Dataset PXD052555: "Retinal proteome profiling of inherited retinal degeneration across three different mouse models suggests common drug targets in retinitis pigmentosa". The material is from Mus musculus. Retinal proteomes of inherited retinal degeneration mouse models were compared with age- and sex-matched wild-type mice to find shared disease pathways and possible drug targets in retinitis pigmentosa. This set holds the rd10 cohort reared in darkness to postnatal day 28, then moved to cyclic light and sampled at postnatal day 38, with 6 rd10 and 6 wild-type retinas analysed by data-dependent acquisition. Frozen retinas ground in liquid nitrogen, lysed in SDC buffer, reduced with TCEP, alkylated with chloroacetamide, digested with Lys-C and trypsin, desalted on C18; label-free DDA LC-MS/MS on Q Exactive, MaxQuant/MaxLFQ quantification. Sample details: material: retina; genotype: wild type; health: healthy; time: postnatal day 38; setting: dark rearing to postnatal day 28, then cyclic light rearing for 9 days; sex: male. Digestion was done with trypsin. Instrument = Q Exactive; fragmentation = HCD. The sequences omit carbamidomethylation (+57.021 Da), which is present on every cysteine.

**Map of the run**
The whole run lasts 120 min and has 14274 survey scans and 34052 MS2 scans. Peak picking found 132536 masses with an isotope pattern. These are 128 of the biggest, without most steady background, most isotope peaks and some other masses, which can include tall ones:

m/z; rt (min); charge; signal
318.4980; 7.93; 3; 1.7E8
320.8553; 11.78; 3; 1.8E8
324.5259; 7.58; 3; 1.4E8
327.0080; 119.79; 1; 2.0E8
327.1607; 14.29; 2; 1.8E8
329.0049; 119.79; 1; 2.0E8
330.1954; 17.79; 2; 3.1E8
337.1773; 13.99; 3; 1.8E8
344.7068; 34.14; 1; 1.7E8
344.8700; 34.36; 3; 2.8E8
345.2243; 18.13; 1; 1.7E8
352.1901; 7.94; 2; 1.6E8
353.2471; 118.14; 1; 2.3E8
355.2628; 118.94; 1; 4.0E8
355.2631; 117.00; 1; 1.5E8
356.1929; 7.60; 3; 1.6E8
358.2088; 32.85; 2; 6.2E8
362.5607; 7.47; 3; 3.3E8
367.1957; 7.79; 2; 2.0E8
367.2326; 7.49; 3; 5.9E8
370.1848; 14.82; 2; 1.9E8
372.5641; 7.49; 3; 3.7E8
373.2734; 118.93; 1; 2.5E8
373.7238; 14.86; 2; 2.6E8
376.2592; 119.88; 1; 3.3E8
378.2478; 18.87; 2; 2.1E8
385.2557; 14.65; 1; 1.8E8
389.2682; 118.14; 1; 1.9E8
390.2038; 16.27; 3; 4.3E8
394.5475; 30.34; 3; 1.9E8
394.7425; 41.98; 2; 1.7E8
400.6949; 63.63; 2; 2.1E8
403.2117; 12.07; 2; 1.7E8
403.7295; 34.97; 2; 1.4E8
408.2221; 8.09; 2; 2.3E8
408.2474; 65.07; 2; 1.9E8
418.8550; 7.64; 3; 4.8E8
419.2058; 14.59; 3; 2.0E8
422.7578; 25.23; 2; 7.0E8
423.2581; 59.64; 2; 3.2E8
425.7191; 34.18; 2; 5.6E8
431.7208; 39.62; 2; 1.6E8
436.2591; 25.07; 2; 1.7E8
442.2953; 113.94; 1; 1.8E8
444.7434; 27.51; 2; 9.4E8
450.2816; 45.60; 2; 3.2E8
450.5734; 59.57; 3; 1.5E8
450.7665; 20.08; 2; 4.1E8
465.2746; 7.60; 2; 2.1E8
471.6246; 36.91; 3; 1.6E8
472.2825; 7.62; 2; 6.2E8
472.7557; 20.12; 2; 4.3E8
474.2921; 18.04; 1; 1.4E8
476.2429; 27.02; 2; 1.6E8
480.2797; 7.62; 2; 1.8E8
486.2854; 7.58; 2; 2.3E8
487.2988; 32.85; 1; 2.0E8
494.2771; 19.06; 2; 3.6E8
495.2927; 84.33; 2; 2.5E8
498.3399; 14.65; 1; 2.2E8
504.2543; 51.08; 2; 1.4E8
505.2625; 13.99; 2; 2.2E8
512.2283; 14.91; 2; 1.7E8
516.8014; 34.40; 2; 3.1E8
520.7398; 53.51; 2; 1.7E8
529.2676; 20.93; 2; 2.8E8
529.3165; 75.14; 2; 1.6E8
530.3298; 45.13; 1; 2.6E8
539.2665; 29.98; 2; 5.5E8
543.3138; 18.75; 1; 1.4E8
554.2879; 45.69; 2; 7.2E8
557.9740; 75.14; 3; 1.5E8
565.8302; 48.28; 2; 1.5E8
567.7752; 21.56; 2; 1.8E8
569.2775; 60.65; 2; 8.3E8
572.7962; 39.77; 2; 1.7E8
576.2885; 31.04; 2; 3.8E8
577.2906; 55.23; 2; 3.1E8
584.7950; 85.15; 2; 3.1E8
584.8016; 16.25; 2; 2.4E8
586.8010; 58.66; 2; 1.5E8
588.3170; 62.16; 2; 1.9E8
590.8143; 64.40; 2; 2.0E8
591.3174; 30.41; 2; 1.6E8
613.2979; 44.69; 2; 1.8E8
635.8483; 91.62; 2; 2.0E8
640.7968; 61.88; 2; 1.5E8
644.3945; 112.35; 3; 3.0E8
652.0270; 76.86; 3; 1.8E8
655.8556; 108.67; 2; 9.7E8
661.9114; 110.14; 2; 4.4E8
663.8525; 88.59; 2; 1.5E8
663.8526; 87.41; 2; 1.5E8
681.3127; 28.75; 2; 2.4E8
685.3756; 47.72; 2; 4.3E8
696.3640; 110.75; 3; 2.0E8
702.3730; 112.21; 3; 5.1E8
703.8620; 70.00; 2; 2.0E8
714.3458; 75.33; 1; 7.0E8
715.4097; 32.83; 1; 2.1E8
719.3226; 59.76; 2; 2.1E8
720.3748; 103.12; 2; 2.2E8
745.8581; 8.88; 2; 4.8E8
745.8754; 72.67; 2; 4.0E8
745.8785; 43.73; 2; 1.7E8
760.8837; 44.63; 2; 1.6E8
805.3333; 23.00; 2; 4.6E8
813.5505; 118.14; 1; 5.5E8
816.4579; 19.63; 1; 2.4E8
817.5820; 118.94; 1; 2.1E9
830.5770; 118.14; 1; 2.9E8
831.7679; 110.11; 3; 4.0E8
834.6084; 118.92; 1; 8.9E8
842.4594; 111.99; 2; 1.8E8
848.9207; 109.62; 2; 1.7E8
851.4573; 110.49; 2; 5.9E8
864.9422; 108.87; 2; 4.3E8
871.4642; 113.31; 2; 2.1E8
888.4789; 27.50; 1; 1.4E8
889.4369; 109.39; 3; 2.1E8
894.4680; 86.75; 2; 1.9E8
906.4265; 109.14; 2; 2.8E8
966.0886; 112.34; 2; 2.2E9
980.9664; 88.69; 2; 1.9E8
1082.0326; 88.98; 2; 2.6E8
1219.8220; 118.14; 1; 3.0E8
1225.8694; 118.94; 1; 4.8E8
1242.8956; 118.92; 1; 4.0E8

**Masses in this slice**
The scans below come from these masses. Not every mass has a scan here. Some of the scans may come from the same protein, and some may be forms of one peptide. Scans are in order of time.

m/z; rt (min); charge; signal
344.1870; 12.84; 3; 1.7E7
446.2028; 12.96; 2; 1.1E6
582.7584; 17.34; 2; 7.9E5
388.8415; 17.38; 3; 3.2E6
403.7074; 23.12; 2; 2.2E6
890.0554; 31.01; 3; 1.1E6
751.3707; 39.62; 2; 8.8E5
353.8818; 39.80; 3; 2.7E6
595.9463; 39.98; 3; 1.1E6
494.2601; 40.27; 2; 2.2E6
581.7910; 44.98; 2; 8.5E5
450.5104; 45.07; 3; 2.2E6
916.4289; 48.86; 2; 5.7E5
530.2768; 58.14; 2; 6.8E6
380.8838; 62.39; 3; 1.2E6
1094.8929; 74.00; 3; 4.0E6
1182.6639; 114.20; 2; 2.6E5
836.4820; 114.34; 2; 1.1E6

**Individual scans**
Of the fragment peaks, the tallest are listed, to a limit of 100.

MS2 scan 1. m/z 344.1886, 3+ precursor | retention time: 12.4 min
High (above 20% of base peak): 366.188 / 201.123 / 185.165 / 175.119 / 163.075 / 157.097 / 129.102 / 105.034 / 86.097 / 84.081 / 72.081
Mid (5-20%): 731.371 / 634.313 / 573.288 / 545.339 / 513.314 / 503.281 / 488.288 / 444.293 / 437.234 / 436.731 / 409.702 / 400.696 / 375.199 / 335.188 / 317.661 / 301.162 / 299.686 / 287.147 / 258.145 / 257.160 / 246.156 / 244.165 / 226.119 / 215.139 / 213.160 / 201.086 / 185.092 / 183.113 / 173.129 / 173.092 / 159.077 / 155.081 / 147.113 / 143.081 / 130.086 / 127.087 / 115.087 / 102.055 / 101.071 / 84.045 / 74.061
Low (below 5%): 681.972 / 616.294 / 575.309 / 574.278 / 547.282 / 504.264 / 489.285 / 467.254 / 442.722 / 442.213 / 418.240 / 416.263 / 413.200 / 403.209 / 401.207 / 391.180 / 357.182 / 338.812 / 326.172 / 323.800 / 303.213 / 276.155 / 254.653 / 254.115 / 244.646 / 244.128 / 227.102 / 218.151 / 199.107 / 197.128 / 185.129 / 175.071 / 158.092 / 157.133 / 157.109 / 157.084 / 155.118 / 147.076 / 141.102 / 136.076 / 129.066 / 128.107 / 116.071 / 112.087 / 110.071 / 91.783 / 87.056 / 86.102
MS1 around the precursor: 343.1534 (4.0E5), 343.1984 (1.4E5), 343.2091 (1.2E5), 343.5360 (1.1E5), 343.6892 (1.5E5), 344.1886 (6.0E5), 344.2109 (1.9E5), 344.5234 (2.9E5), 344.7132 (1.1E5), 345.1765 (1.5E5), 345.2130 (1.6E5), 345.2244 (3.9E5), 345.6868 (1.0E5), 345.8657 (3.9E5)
Top hit: VISPSEDRK
How sure: 99%
Source protein: Protein kinase C alpha type (Prkca, P20444)
Labelled peaks:
- 72.081: immonium V
- 74.061: y1²⁺
- 84.045: immonium E-H2O
- 84.081: immonium K-NH3
- 86.097: immonium L/I
- 102.055: immonium E
- 112.087: immonium R-NH3
- 129.102: y1-H2O
- 130.086: y1-NH3
- 147.113: y1
- 185.165: a2
- 213.160: b2
- 303.213: y2
- 317.661: y5²⁺
- 357.182: y6-H2O²⁺
- 366.188: y6²⁺
- 400.696: y7-H2O²⁺
- 401.207: y3-NH3
- 409.702: y7²⁺
- 418.240: y3
- 442.722: b8²⁺
- 547.282: y4
- 616.294: y5-H2O
- 634.313: y5
- 731.371: y6

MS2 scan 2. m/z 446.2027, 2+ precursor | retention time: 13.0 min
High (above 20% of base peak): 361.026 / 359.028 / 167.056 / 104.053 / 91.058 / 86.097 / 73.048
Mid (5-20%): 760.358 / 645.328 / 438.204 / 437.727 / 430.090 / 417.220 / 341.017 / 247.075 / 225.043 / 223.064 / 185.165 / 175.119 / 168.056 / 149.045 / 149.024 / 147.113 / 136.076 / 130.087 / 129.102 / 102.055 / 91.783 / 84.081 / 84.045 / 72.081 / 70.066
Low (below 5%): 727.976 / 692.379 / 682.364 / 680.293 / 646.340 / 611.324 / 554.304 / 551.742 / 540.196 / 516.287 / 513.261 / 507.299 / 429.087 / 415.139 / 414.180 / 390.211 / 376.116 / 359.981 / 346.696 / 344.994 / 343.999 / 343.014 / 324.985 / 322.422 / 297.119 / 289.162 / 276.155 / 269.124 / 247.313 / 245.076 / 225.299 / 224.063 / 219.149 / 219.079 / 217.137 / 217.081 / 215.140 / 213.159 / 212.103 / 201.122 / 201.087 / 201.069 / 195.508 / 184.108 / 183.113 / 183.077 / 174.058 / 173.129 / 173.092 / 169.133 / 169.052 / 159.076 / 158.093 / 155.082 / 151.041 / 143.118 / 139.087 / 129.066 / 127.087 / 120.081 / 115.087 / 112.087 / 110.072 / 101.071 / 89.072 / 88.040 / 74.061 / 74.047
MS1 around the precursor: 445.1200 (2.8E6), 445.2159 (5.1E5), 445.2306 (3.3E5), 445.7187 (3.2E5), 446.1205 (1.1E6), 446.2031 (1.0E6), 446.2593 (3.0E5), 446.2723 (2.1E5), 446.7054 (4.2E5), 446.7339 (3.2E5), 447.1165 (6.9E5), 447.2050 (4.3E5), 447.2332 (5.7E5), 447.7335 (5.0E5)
Top hit: MDEVQNR
How sure: 90%
Source protein: Tudor domain-containing protein 7 (Tdrd7, Q8K1H1)
Labelled peaks:
- 72.081: immonium V
- 84.045: immonium E-H2O
- 88.040: immonium D
- 101.071: immonium Q
- 102.055: immonium E
- 104.053: immonium M
- 112.087: immonium R-NH3
- 158.093: y1-NH3
- 175.119: y1
- 219.079: a2
- 247.075: b2
- 289.162: y2
- 376.116: b3
- 417.220: y3
- 516.287: y4
- 645.328: y5
- 760.358: y6

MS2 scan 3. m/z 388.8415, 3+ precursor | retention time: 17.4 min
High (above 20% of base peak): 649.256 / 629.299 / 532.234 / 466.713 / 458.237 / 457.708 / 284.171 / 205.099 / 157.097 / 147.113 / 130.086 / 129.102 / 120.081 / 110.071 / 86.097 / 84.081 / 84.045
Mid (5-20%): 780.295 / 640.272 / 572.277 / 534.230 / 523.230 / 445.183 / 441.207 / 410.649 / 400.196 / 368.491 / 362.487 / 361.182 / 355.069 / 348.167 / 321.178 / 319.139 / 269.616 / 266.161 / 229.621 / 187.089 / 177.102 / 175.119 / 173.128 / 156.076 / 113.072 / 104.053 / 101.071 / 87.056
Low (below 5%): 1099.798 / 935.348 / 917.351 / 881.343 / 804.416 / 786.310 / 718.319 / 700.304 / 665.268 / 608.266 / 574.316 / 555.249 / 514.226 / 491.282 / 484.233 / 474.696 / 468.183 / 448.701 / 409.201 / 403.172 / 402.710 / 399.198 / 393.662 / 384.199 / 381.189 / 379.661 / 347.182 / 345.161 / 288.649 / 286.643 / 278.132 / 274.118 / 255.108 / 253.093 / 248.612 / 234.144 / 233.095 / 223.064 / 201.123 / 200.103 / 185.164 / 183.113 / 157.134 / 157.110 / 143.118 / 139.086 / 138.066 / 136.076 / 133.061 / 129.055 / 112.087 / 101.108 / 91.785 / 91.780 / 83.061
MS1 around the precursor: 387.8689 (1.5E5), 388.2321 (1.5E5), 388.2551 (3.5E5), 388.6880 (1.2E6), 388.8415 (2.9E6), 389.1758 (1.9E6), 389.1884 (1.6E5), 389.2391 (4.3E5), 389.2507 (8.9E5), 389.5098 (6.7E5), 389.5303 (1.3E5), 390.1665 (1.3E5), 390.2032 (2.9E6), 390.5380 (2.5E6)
Top hit: TMDRFDDHK
How sure: 99%
Source protein: V-type proton ATPase subunit S1 (Atp6ap1, Q9R1Q9)
Labelled peaks:
- 84.081: immonium K-NH3
- 101.108: immonium K
- 104.053: immonium M
- 110.071: immonium H
- 112.087: immonium R-NH3
- 120.081: immonium F
- 129.102: y1-H2O
- 130.086: y1-NH3
- 147.113: y1
- 200.103: y3²⁺
- 205.099: a2
- 233.095: b2
- 248.612: y4-H2O²⁺
- 266.161: y2-H2O
- 284.171: y2
- 381.189: y3-H2O
- 399.198: y3
- 400.196: y6-H2O²⁺
- 403.172: int MDR
- 409.201: y6²⁺
- 457.708: y7-H2O²⁺
- 466.713: y7²⁺
- 514.226: y4
- 523.230: y8-H2O²⁺
- 532.234: y8²⁺
- 534.230: int DRFD
- 881.343: b7

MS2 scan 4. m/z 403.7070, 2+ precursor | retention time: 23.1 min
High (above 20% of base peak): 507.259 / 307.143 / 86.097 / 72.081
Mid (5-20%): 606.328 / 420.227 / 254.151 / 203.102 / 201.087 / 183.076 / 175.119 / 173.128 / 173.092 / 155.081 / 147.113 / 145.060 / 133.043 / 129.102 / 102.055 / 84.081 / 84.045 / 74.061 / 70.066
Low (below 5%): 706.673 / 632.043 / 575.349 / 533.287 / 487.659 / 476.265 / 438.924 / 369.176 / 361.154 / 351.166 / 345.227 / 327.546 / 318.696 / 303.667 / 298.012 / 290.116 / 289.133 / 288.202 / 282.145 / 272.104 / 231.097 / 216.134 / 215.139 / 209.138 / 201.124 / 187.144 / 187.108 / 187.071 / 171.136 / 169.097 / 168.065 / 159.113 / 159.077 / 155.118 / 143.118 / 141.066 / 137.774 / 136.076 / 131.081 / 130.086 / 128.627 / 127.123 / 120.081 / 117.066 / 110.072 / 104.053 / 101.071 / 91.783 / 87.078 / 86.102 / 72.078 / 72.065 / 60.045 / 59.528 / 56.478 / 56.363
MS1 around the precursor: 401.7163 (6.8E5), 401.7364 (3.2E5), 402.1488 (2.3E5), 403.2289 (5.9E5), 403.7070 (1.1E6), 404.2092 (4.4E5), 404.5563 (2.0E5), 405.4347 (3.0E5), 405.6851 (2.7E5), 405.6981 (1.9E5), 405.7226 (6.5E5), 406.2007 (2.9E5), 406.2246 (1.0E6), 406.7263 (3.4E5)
Top hit: EAVSICK
How sure: 99%
Source protein: Protein kinase C alpha type (Prkca, P20444)
Labelled peaks:
- 60.045: immonium S
- 72.081: immonium V
- 84.045: immonium E-H2O
- 84.081: immonium K-NH3
- 86.097: immonium L/I
- 102.055: a1
- 129.102: y1-H2O
- 130.086: y1-NH3
- 133.043: immonium C(cam)
- 147.113: y1
- 159.113: int VS-CO
- 169.097: int VS-H2O
- 173.092: a2
- 173.128: int SI-CO
- 183.076: b2-H2O
- 187.108: int VS
- 201.087: b2
- 201.124: int SI
- 282.145: b3-H2O
- 289.133: y2-H2O
- 290.116: y2-NH3
- 303.667: y5²⁺
- 307.143: y2
- 361.154: int SIC
- 369.176: b4-H2O
- 420.227: y3
- 507.259: y4
- 606.328: y5

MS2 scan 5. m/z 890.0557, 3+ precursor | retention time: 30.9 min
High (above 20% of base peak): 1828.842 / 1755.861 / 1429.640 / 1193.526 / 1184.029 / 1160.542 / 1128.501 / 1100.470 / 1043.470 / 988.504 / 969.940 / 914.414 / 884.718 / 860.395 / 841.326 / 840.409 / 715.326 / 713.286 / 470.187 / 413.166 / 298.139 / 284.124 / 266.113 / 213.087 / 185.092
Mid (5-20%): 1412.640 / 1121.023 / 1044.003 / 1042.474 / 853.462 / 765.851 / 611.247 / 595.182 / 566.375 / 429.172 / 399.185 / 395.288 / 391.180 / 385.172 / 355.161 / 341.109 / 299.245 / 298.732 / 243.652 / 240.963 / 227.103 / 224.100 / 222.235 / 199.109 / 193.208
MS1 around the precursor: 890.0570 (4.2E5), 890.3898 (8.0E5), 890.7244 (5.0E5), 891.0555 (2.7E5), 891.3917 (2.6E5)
Top hit: DPAEGN[Deamidated]GAQPEATPGDGDKPEETQEK
How sure: 90%
Source protein: Neutral alpha-glucosidase AB (Ganab, Q8BHN3)
Labelled peaks:
- 185.092: a2
- 199.109: int TP
- 213.087: b2
- 227.103: int PE
- 266.113: b3-H2O
- 284.124: b3
- 298.139: int PAE
- 355.161: int QPE
- 385.172: a4
- 399.185: int PEAT
- 413.166: b4
- 470.187: b5
- 715.326: y13²⁺
- 765.851: y14²⁺
- 841.326: b9
- 860.395: y7
- 914.414: y17²⁺
- 969.940: y18-NH3²⁺
- 1042.474: y20²⁺
- 1128.501: y22²⁺
- 1160.542: y10
- 1429.640: y13

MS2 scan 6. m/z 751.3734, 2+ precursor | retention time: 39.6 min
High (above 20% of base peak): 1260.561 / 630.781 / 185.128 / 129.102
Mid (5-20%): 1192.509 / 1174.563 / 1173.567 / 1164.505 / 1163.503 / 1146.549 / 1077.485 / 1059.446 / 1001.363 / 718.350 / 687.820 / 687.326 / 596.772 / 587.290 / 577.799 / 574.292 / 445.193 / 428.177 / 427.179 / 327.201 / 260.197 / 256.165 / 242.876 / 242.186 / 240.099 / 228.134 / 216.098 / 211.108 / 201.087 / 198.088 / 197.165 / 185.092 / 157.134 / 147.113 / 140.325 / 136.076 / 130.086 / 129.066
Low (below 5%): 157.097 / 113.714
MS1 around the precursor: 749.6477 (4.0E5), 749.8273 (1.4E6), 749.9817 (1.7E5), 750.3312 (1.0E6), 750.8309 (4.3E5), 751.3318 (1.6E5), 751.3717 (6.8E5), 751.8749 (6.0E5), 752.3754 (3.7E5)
Top hit: KLPSQDDEAEELK
How sure: 99%
Source protein: Cyclic nucleotide-gated channel beta-1 (Cngb1, E1AZ71)
Labelled peaks:
- 129.102: y1-H2O
- 130.086: y1-NH3
- 147.113: y1
- 242.186: b2
- 260.197: y2
- 428.177: int PSQD
- 630.781: y11²⁺
- 687.326: y12²⁺
- 1059.446: y9-NH3
- 1163.503: y10
- 1164.505: y10 M+1
- 1260.561: y11

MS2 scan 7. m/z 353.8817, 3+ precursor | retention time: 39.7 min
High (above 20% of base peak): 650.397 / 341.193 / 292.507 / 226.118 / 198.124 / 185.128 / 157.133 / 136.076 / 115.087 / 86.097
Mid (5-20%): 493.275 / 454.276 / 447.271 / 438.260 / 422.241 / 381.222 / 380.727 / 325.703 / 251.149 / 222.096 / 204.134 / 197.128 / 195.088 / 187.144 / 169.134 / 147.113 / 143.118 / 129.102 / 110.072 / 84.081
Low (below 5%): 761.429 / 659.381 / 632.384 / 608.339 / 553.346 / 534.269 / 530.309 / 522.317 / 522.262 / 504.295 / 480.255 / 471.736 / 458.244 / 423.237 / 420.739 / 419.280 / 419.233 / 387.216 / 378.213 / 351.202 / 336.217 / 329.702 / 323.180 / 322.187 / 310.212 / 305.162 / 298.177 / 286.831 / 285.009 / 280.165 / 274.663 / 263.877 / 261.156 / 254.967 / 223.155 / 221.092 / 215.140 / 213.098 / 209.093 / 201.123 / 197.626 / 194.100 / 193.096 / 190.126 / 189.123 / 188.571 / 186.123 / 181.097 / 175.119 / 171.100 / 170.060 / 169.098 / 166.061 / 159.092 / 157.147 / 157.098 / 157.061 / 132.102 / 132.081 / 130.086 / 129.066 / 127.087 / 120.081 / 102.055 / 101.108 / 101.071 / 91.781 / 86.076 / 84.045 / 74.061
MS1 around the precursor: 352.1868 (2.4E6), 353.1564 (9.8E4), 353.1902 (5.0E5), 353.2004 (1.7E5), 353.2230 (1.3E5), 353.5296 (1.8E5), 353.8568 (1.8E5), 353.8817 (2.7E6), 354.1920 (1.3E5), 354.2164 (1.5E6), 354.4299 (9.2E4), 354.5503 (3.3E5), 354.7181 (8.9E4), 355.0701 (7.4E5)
Top hit: ALPQPVLHGK
How sure: 99%
Source protein: Cyclic nucleotide-gated channel beta-1 (Cngb1, E1AZ71)
Labelled peaks:
- 74.061: y1²⁺
- 84.045: immonium Q-NH3
- 84.081: immonium K-NH3
- 86.097: immonium L/I
- 101.071: immonium Q
- 101.108: immonium K
- 110.072: immonium H
- 129.102: y1-H2O
- 130.086: y1-NH3
- 147.113: y1
- 157.133: a2
- 169.134: int PV-CO
- 171.100: y3²⁺
- 185.128: b2
- 186.123: y2-H2O
- 195.088: int HG
- 197.128: int PV
- 198.124: int PQ-CO
- 204.134: y2
- 223.155: int LH-CO
- 226.118: int PQ
- 251.149: int LH
- 292.507: y8³⁺
- 310.212: int PVL
- 323.180: y3-H2O
- 325.703: y6²⁺
- 341.193: y3
- 381.222: y7-NH3²⁺
- 422.241: int PQPV
- 438.260: y8²⁺
- 447.271: int PVLH
- 454.276: y4
- 504.295: int PVLHG
- 553.346: y5
- 650.397: y6
- 761.429: y7-NH3

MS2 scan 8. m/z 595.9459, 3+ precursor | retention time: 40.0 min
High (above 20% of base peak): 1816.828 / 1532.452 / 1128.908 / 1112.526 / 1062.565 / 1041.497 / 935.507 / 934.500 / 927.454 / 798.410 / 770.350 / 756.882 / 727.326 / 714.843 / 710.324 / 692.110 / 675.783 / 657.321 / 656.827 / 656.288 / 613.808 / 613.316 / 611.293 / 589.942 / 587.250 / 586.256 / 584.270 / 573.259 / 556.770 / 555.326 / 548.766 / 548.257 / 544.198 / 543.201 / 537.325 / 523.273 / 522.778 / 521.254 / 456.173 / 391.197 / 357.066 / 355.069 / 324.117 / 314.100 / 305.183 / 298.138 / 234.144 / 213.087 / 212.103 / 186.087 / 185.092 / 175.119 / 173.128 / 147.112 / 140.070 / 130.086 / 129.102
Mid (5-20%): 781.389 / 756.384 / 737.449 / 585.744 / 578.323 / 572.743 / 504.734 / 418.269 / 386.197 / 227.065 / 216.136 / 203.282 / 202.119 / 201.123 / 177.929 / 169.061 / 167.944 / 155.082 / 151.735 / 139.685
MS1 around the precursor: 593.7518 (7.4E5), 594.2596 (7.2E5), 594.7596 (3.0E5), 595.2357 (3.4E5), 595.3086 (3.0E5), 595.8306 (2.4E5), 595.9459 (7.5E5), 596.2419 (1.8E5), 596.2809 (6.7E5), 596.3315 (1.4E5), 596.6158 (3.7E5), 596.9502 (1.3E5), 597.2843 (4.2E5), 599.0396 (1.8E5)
Top hit: QTEDSLANEQDHLASK
How sure: 99%
Source protein: Kinectin (Ktn1, Q61595)
Labelled peaks:
- 129.102: y1-H2O
- 130.086: y1-NH3
- 147.112: y1
- 186.087: int AN
- 201.123: y4-NH3²⁺
- 202.119: a2
- 212.103: b2-H2O
- 213.087: b2-NH3
- 216.136: y2-H2O
- 234.144: y2
- 305.183: y3
- 391.197: y7-NH3²⁺
- 418.269: y4
- 456.173: b4-H2O
- 521.254: y9²⁺
- 537.325: y5-H2O
- 543.201: b5-H2O
- 544.198: b5-NH3
- 548.257: y10-NH3²⁺
- 555.326: y5
- 556.770: y10²⁺
- 589.942: prec-H2O³⁺
- 613.316: y11²⁺
- 656.288: b6-H2O
- 656.827: y12²⁺
- 675.783: b12-H2O²⁺
- 727.326: b7-H2O
- 770.350: y14-NH3²⁺
- 781.389: y7-NH3
- 798.410: y7
- 927.454: y8
- 1041.497: y9
- 1112.526: y10

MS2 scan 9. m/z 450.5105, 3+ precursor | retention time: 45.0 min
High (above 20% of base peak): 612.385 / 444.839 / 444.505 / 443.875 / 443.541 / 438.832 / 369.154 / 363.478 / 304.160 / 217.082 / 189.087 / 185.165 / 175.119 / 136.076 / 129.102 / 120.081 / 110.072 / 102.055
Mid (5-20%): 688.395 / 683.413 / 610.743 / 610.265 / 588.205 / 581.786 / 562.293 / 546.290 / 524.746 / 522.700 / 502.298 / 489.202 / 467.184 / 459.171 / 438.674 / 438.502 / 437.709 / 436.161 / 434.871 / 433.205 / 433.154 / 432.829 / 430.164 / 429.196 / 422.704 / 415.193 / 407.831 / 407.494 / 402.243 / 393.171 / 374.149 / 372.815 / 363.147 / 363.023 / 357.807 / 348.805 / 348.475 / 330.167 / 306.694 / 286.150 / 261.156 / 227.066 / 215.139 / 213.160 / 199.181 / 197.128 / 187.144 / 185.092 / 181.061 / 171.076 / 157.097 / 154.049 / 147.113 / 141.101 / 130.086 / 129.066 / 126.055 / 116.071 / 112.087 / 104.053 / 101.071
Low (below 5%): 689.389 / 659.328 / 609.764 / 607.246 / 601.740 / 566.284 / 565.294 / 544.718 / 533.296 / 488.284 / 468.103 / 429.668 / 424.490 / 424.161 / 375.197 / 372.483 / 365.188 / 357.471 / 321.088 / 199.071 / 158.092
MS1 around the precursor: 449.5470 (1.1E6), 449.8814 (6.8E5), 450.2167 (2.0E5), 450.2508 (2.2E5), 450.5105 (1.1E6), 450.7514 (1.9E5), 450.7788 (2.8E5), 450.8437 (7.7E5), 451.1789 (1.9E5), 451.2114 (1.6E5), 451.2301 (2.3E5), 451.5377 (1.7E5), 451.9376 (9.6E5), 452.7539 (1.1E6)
Top hit: no confident match

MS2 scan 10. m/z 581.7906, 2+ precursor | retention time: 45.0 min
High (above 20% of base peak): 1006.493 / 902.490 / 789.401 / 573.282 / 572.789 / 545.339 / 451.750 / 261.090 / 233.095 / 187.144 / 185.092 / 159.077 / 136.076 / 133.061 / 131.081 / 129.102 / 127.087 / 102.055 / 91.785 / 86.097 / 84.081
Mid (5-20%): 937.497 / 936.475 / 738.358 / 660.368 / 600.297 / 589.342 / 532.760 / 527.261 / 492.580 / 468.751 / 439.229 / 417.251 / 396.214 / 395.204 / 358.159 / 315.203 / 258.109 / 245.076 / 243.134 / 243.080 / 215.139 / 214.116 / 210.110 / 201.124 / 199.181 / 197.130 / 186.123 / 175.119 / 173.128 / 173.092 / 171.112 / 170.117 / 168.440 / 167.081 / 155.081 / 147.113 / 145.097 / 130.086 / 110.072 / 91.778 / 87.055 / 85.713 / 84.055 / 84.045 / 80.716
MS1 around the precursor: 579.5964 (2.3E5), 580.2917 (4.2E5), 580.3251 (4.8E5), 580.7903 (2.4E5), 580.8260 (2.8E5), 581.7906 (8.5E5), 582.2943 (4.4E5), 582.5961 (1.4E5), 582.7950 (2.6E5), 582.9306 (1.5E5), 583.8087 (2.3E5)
Top hit: EMLEDIREK
How sure: 95%
Source protein: BBSome complex member BBS1 (Bbs1, Q3V3N7)
Labelled peaks:
- 84.045: immonium E-H2O
- 84.081: immonium K-NH3
- 86.097: immonium L/I
- 102.055: a1
- 129.102: y1-H2O
- 130.086: y1-NH3
- 147.113: y1
- 215.139: int LE-CO
- 233.095: a2
- 243.080: b2-H2O
- 243.134: int LE
- 245.076: int ED
- 261.090: b2
- 358.159: int LED
- 395.204: y6²⁺
- 451.750: y7²⁺
- 545.339: y4
- 572.789: prec-H2O²⁺
- 573.282: prec-NH3²⁺
- 660.368: y5
- 789.401: y6
- 902.490: y7

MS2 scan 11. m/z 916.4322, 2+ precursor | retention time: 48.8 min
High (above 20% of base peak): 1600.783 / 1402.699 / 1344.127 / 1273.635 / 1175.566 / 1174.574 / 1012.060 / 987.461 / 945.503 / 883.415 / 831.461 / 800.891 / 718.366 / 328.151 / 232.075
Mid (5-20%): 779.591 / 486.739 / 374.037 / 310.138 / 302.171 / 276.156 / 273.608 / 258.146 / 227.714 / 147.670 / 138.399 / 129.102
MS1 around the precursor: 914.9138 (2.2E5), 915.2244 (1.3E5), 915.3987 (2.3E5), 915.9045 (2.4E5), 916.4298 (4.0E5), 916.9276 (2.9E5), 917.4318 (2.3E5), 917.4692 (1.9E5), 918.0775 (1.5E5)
Top hit: ACPTEVNDNLNQTVEK
How sure: 99%
Source protein: Tudor domain-containing protein 7 (Tdrd7, Q8K1H1)
Labelled peaks:
- 129.102: y1-H2O
- 232.075: b2
- 258.146: y2-H2O
- 276.156: y2
- 310.138: int PTE-H2O
- 328.151: int PTE
- 718.366: y6
- 800.891: y14²⁺
- 831.461: y7
- 945.503: y8
- 1174.574: y10
- 1273.635: y11
- 1402.699: y12
- 1600.783: y14

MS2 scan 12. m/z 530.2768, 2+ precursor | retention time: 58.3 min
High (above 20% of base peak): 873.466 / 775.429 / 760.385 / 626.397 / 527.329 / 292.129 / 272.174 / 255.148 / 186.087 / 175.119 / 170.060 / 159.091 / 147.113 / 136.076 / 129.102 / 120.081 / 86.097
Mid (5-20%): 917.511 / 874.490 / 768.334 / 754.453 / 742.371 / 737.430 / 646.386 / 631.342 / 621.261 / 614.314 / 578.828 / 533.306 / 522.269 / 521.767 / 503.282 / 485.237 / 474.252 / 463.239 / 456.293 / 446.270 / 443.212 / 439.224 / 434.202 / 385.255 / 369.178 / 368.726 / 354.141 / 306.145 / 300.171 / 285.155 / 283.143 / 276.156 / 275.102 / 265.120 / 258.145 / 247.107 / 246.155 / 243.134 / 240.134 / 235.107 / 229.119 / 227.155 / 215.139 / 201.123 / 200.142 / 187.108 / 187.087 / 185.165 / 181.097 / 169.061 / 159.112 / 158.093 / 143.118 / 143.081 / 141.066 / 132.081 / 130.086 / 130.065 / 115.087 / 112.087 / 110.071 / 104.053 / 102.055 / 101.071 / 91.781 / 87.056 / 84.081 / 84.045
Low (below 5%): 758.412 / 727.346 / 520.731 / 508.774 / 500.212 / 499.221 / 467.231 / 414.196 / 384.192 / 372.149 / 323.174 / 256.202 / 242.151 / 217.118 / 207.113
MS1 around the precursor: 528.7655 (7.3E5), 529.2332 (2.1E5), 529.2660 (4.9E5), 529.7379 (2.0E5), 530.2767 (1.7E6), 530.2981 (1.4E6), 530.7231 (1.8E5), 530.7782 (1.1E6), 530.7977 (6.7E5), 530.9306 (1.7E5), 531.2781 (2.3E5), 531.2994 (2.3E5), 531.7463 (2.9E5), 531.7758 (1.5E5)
Top hit: WLEQNLEK
How sure: 99%
Source protein: Cyclic nucleotide-gated channel beta-1 (Cngb1, E1AZ71)
Labelled peaks:
- 84.045: immonium E-H2O
- 84.081: immonium K-NH3
- 86.097: immonium L/I
- 87.056: immonium N
- 101.071: immonium Q
- 102.055: immonium E
- 129.102: y1-H2O
- 130.086: y1-NH3
- 147.113: y1
- 159.091: immonium W
- 258.145: y2-H2O
- 272.174: a2
- 276.156: y2
- 300.171: b2
- 354.141: int EQN-H2O
- 372.149: int EQN
- 485.237: int LEQN
- 503.282: y4
- 521.767: prec-NH3²⁺
- 522.269: prec-NH3²⁺ M+1
- 614.314: y5-NH3
- 631.342: y5
- 742.371: y6-H2O
- 760.385: y6
- 873.466: y7
Probably mixed in: AAYQVAALPR [z=2] - b2 143.081, y1 175.119, b3 306.145, y3 385.255, b4 434.202, y4 456.293, y5 527.329, y6 626.397, y7 754.453

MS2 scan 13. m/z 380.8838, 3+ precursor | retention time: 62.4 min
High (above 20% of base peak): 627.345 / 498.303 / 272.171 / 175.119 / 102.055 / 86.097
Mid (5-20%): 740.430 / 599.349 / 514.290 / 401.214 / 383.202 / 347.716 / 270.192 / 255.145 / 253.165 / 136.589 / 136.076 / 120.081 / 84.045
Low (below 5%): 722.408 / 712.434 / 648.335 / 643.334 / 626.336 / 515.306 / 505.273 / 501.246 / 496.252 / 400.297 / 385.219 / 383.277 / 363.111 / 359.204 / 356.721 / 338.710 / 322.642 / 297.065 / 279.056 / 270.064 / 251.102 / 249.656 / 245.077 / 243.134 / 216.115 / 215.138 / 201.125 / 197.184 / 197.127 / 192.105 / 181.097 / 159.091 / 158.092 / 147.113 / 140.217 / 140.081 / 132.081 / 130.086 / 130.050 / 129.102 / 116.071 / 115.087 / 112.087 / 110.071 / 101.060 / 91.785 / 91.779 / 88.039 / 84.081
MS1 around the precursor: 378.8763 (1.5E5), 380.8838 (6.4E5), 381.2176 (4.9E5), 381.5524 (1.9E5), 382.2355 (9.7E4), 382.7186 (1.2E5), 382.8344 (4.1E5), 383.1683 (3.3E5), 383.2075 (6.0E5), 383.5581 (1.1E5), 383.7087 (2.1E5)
Top hit: IRIDELEPR
How sure: 99%
Source protein: Neutral alpha-glucosidase AB (Ganab, Q8BHN3)
Labelled peaks:
- 84.045: immonium E-H2O
- 86.097: immonium L/I
- 88.039: immonium D
- 102.055: immonium E
- 112.087: immonium R-NH3
- 136.589: y2²⁺
- 158.092: y1-NH3
- 175.119: y1
- 192.105: y3-H2O²⁺
- 215.138: int EL-CO
- 243.134: int EL
- 245.077: int DE
- 249.656: b4²⁺
- 253.165: b2-NH3
- 255.145: y2-NH3
- 270.192: b2
- 272.171: y2
- 383.202: y3-H2O
- 383.277: b3
- 385.219: int RID
- 401.214: y3
- 498.303: b4
- 505.273: y8-H2O²⁺
- 599.349: a5
- 627.345: b5
- 643.334: y5
- 712.434: a6
- 740.430: b6

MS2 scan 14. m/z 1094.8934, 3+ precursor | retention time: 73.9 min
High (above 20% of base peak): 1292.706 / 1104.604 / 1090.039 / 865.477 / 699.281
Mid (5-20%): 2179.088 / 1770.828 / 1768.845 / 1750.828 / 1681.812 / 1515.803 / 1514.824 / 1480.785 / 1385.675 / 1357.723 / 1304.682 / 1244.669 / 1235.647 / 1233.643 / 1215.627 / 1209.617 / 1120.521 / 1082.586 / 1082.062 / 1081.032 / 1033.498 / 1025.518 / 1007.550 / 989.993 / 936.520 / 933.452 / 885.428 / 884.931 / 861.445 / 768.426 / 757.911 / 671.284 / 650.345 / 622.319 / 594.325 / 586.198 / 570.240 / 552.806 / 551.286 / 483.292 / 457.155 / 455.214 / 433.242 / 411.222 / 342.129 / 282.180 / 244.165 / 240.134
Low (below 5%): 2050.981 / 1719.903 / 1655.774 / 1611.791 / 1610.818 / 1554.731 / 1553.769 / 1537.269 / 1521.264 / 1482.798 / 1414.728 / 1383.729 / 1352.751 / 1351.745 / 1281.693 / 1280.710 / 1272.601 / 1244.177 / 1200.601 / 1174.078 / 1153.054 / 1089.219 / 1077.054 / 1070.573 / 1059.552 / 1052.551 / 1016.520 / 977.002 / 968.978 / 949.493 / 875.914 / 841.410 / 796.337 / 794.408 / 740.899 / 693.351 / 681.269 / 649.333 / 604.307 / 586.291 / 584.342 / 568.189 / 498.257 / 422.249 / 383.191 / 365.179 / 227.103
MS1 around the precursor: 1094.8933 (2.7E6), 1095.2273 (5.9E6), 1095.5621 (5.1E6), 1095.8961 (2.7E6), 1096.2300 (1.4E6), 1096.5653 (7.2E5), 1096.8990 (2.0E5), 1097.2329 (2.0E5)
Top hit: LPEDDEPPARPPAPAGASPLAEPAAPPSTPAAPK
How sure: 99%
Source protein: Reticulon-4 (Rtn4, Q99P72)
Labelled peaks:
- 227.103: int PE
- 240.134: int APA
- 244.165: y2
- 282.180: int PLA
- 342.129: int PED
- 383.191: int PPST
- 411.222: int PLAE
- 422.249: int PPAR
- 433.242: y9²⁺
- 455.214: b4
- 457.155: int PEDD
- 483.292: y5
- 551.286: int PPSTPA
- 552.806: y12²⁺
- 570.240: b5
- 584.342: y6
- 586.198: int PEDDE
- 671.284: a6
- 681.269: b6-H2O
- 699.281: b6
- 757.911: y16²⁺
- 768.426: y8
- 796.337: b7
- 841.410: b17²⁺
- 865.477: y9
- 875.914: b18-H2O²⁺
- 884.931: b18²⁺
- 885.428: b18²⁺ M+1
- 933.452: b19²⁺
- 936.520: y10
- 949.493: y21²⁺
- 989.993: b20²⁺
- 1007.550: y11
- 1016.520: b21-H2O²⁺
- 1025.518: b21²⁺
- 1081.032: b22-H2O²⁺
- 1082.062: y24²⁺
- 1089.219: prec-NH3³⁺
- 1090.039: b22²⁺
- 1104.604: y12
- 1120.521: b10
- 1174.078: b24²⁺
- 1200.601: b25-H2O²⁺
- 1209.617: b25²⁺
- 1215.627: y13-H2O
- 1233.643: y13
- 1235.647: y27-NH3²⁺
- 1244.177: y27²⁺
- 1244.669: y27²⁺ M+1
- 1292.706: y28²⁺
- 1304.682: y14
- 1385.675: b13
- 1414.728: y30²⁺
- 1514.824: y16
- 1553.769: b15
- 1681.812: b17
- 1750.828: b18-H2O
- 1768.845: b18
- 2179.088: b22

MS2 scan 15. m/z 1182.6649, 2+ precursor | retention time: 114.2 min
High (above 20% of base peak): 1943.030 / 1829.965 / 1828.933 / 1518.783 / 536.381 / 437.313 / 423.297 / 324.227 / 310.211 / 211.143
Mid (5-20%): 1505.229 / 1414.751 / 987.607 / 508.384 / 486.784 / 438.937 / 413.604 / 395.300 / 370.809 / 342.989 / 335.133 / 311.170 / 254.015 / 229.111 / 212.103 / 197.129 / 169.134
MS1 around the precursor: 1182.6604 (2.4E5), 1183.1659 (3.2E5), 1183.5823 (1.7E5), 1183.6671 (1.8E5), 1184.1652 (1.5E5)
Top hit: VPLLLPNVSALESQIEMGNIVK
How sure: 60%
Source protein: Reticulon-4 (Rtn4, Q99P72), if the peptide is right
Labelled peaks:
- 169.134: a2
- 197.129: b2
- 310.211: b3
- 311.170: int PNV
- 324.227: int PLL
- 395.300: a4
- 423.297: b4
- 437.313: int PLLL
- 508.384: a5
- 536.381: b5
- 1518.783: y14
- 1828.933: y17

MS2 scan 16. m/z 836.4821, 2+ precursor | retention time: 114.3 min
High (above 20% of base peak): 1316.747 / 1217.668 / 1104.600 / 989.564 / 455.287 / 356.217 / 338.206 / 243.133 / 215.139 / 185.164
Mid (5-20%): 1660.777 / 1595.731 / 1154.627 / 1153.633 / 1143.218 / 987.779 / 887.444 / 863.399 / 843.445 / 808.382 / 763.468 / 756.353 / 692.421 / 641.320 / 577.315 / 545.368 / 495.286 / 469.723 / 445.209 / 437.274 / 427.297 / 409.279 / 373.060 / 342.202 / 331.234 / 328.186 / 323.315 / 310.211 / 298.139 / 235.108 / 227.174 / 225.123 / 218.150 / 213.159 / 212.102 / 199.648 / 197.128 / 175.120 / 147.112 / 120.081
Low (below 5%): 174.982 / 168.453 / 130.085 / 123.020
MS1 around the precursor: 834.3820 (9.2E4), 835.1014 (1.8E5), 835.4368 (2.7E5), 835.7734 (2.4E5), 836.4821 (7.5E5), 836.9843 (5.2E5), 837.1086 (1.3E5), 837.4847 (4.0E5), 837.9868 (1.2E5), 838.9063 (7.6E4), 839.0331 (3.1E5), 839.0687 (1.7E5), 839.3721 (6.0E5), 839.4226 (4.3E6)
Top hit: ELLVLDPEAFTILAK
How sure: 99%
Source protein: BBSome complex member BBS1 (Bbs1, Q3V3N7)
Labelled peaks:
- 120.081: immonium F
- 130.085: y1-NH3
- 147.112: y1
- 185.164: int LV-CO
- 213.159: int LV
- 215.139: a2
- 218.150: y2
- 225.123: b2-H2O
- 227.174: int LL
- 243.133: b2
- 298.139: int PEA
- 328.186: int VLD
- 331.234: y3
- 338.206: b3-H2O
- 356.217: b3
- 427.297: y4-NH3
- 437.274: b4-H2O
- 445.209: int PEAF
- 455.287: b4
- 495.286: y9²⁺
- 545.368: y5
- 692.421: y6
- 763.468: y7
- 989.564: y9
- 1104.600: y10
- 1217.668: y11
- 1316.747: y12

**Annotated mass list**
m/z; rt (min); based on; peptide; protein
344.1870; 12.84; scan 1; VISPSEDRK; Prkca
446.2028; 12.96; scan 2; MDEVQNR; Tdrd7
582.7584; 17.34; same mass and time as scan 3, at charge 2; TMDRFDDHK; Atp6ap1
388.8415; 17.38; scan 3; TMDRFDDHK; Atp6ap1
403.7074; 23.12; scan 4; EAVSICK; Prkca
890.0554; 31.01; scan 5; DPAEGN[Deamidated]GAQPEATPGDGDKPEETQEK; Ganab
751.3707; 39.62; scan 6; KLPSQDDEAEELK; Cngb1
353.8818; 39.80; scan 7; ALPQPVLHGK; Cngb1
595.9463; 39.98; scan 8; QTEDSLANEQDHLASK; Ktn1
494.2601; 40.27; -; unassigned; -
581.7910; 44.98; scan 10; EMLEDIREK; Bbs1
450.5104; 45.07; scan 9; unassigned; -
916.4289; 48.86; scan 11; ACPTEVNDNLNQTVEK; Tdrd7
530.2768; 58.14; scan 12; WLEQNLEK; Cngb1
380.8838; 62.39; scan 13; IRIDELEPR; Ganab
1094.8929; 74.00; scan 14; LPEDDEPPARPPAPAGASPLAEPAAPPSTPAAPK; Rtn4
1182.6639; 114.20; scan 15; VPLLLPNVSALESQIEMGNIVK (uncertain); Rtn4, if the peptide is right
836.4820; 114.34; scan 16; ELLVLDPEAFTILAK; Bbs1

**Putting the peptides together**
- Scans 1 and 4: 2 peptides of Protein kinase C alpha type (Prkca, P20444). These scans cover residues 317-325 and 564-570 of its 672 residues.
- Scans 2 and 11: 2 peptides of Tudor domain-containing protein 7 (Tdrd7, Q8K1H1). These scans cover residues 195-210 and 223-229 of its 1086 residues.
- Scans 5 and 13: 2 peptides of Neutral alpha-glucosidase AB (Ganab, Q8BHN3). These scans cover residues 101-109 and 192-217 of its 944 residues.
- Scans 6, 7 and 12: 3 peptides of Cyclic nucleotide-gated channel beta-1 (Cngb1, E1AZ71). These scans cover residues 201-208, 293-302 and 590-602 of its 1325 residues.
- Scans 10 and 16: 2 peptides of BBSome complex member BBS1 (Bbs1, Q3V3N7). These scans cover residues 154-162 and 227-241 of its 593 residues.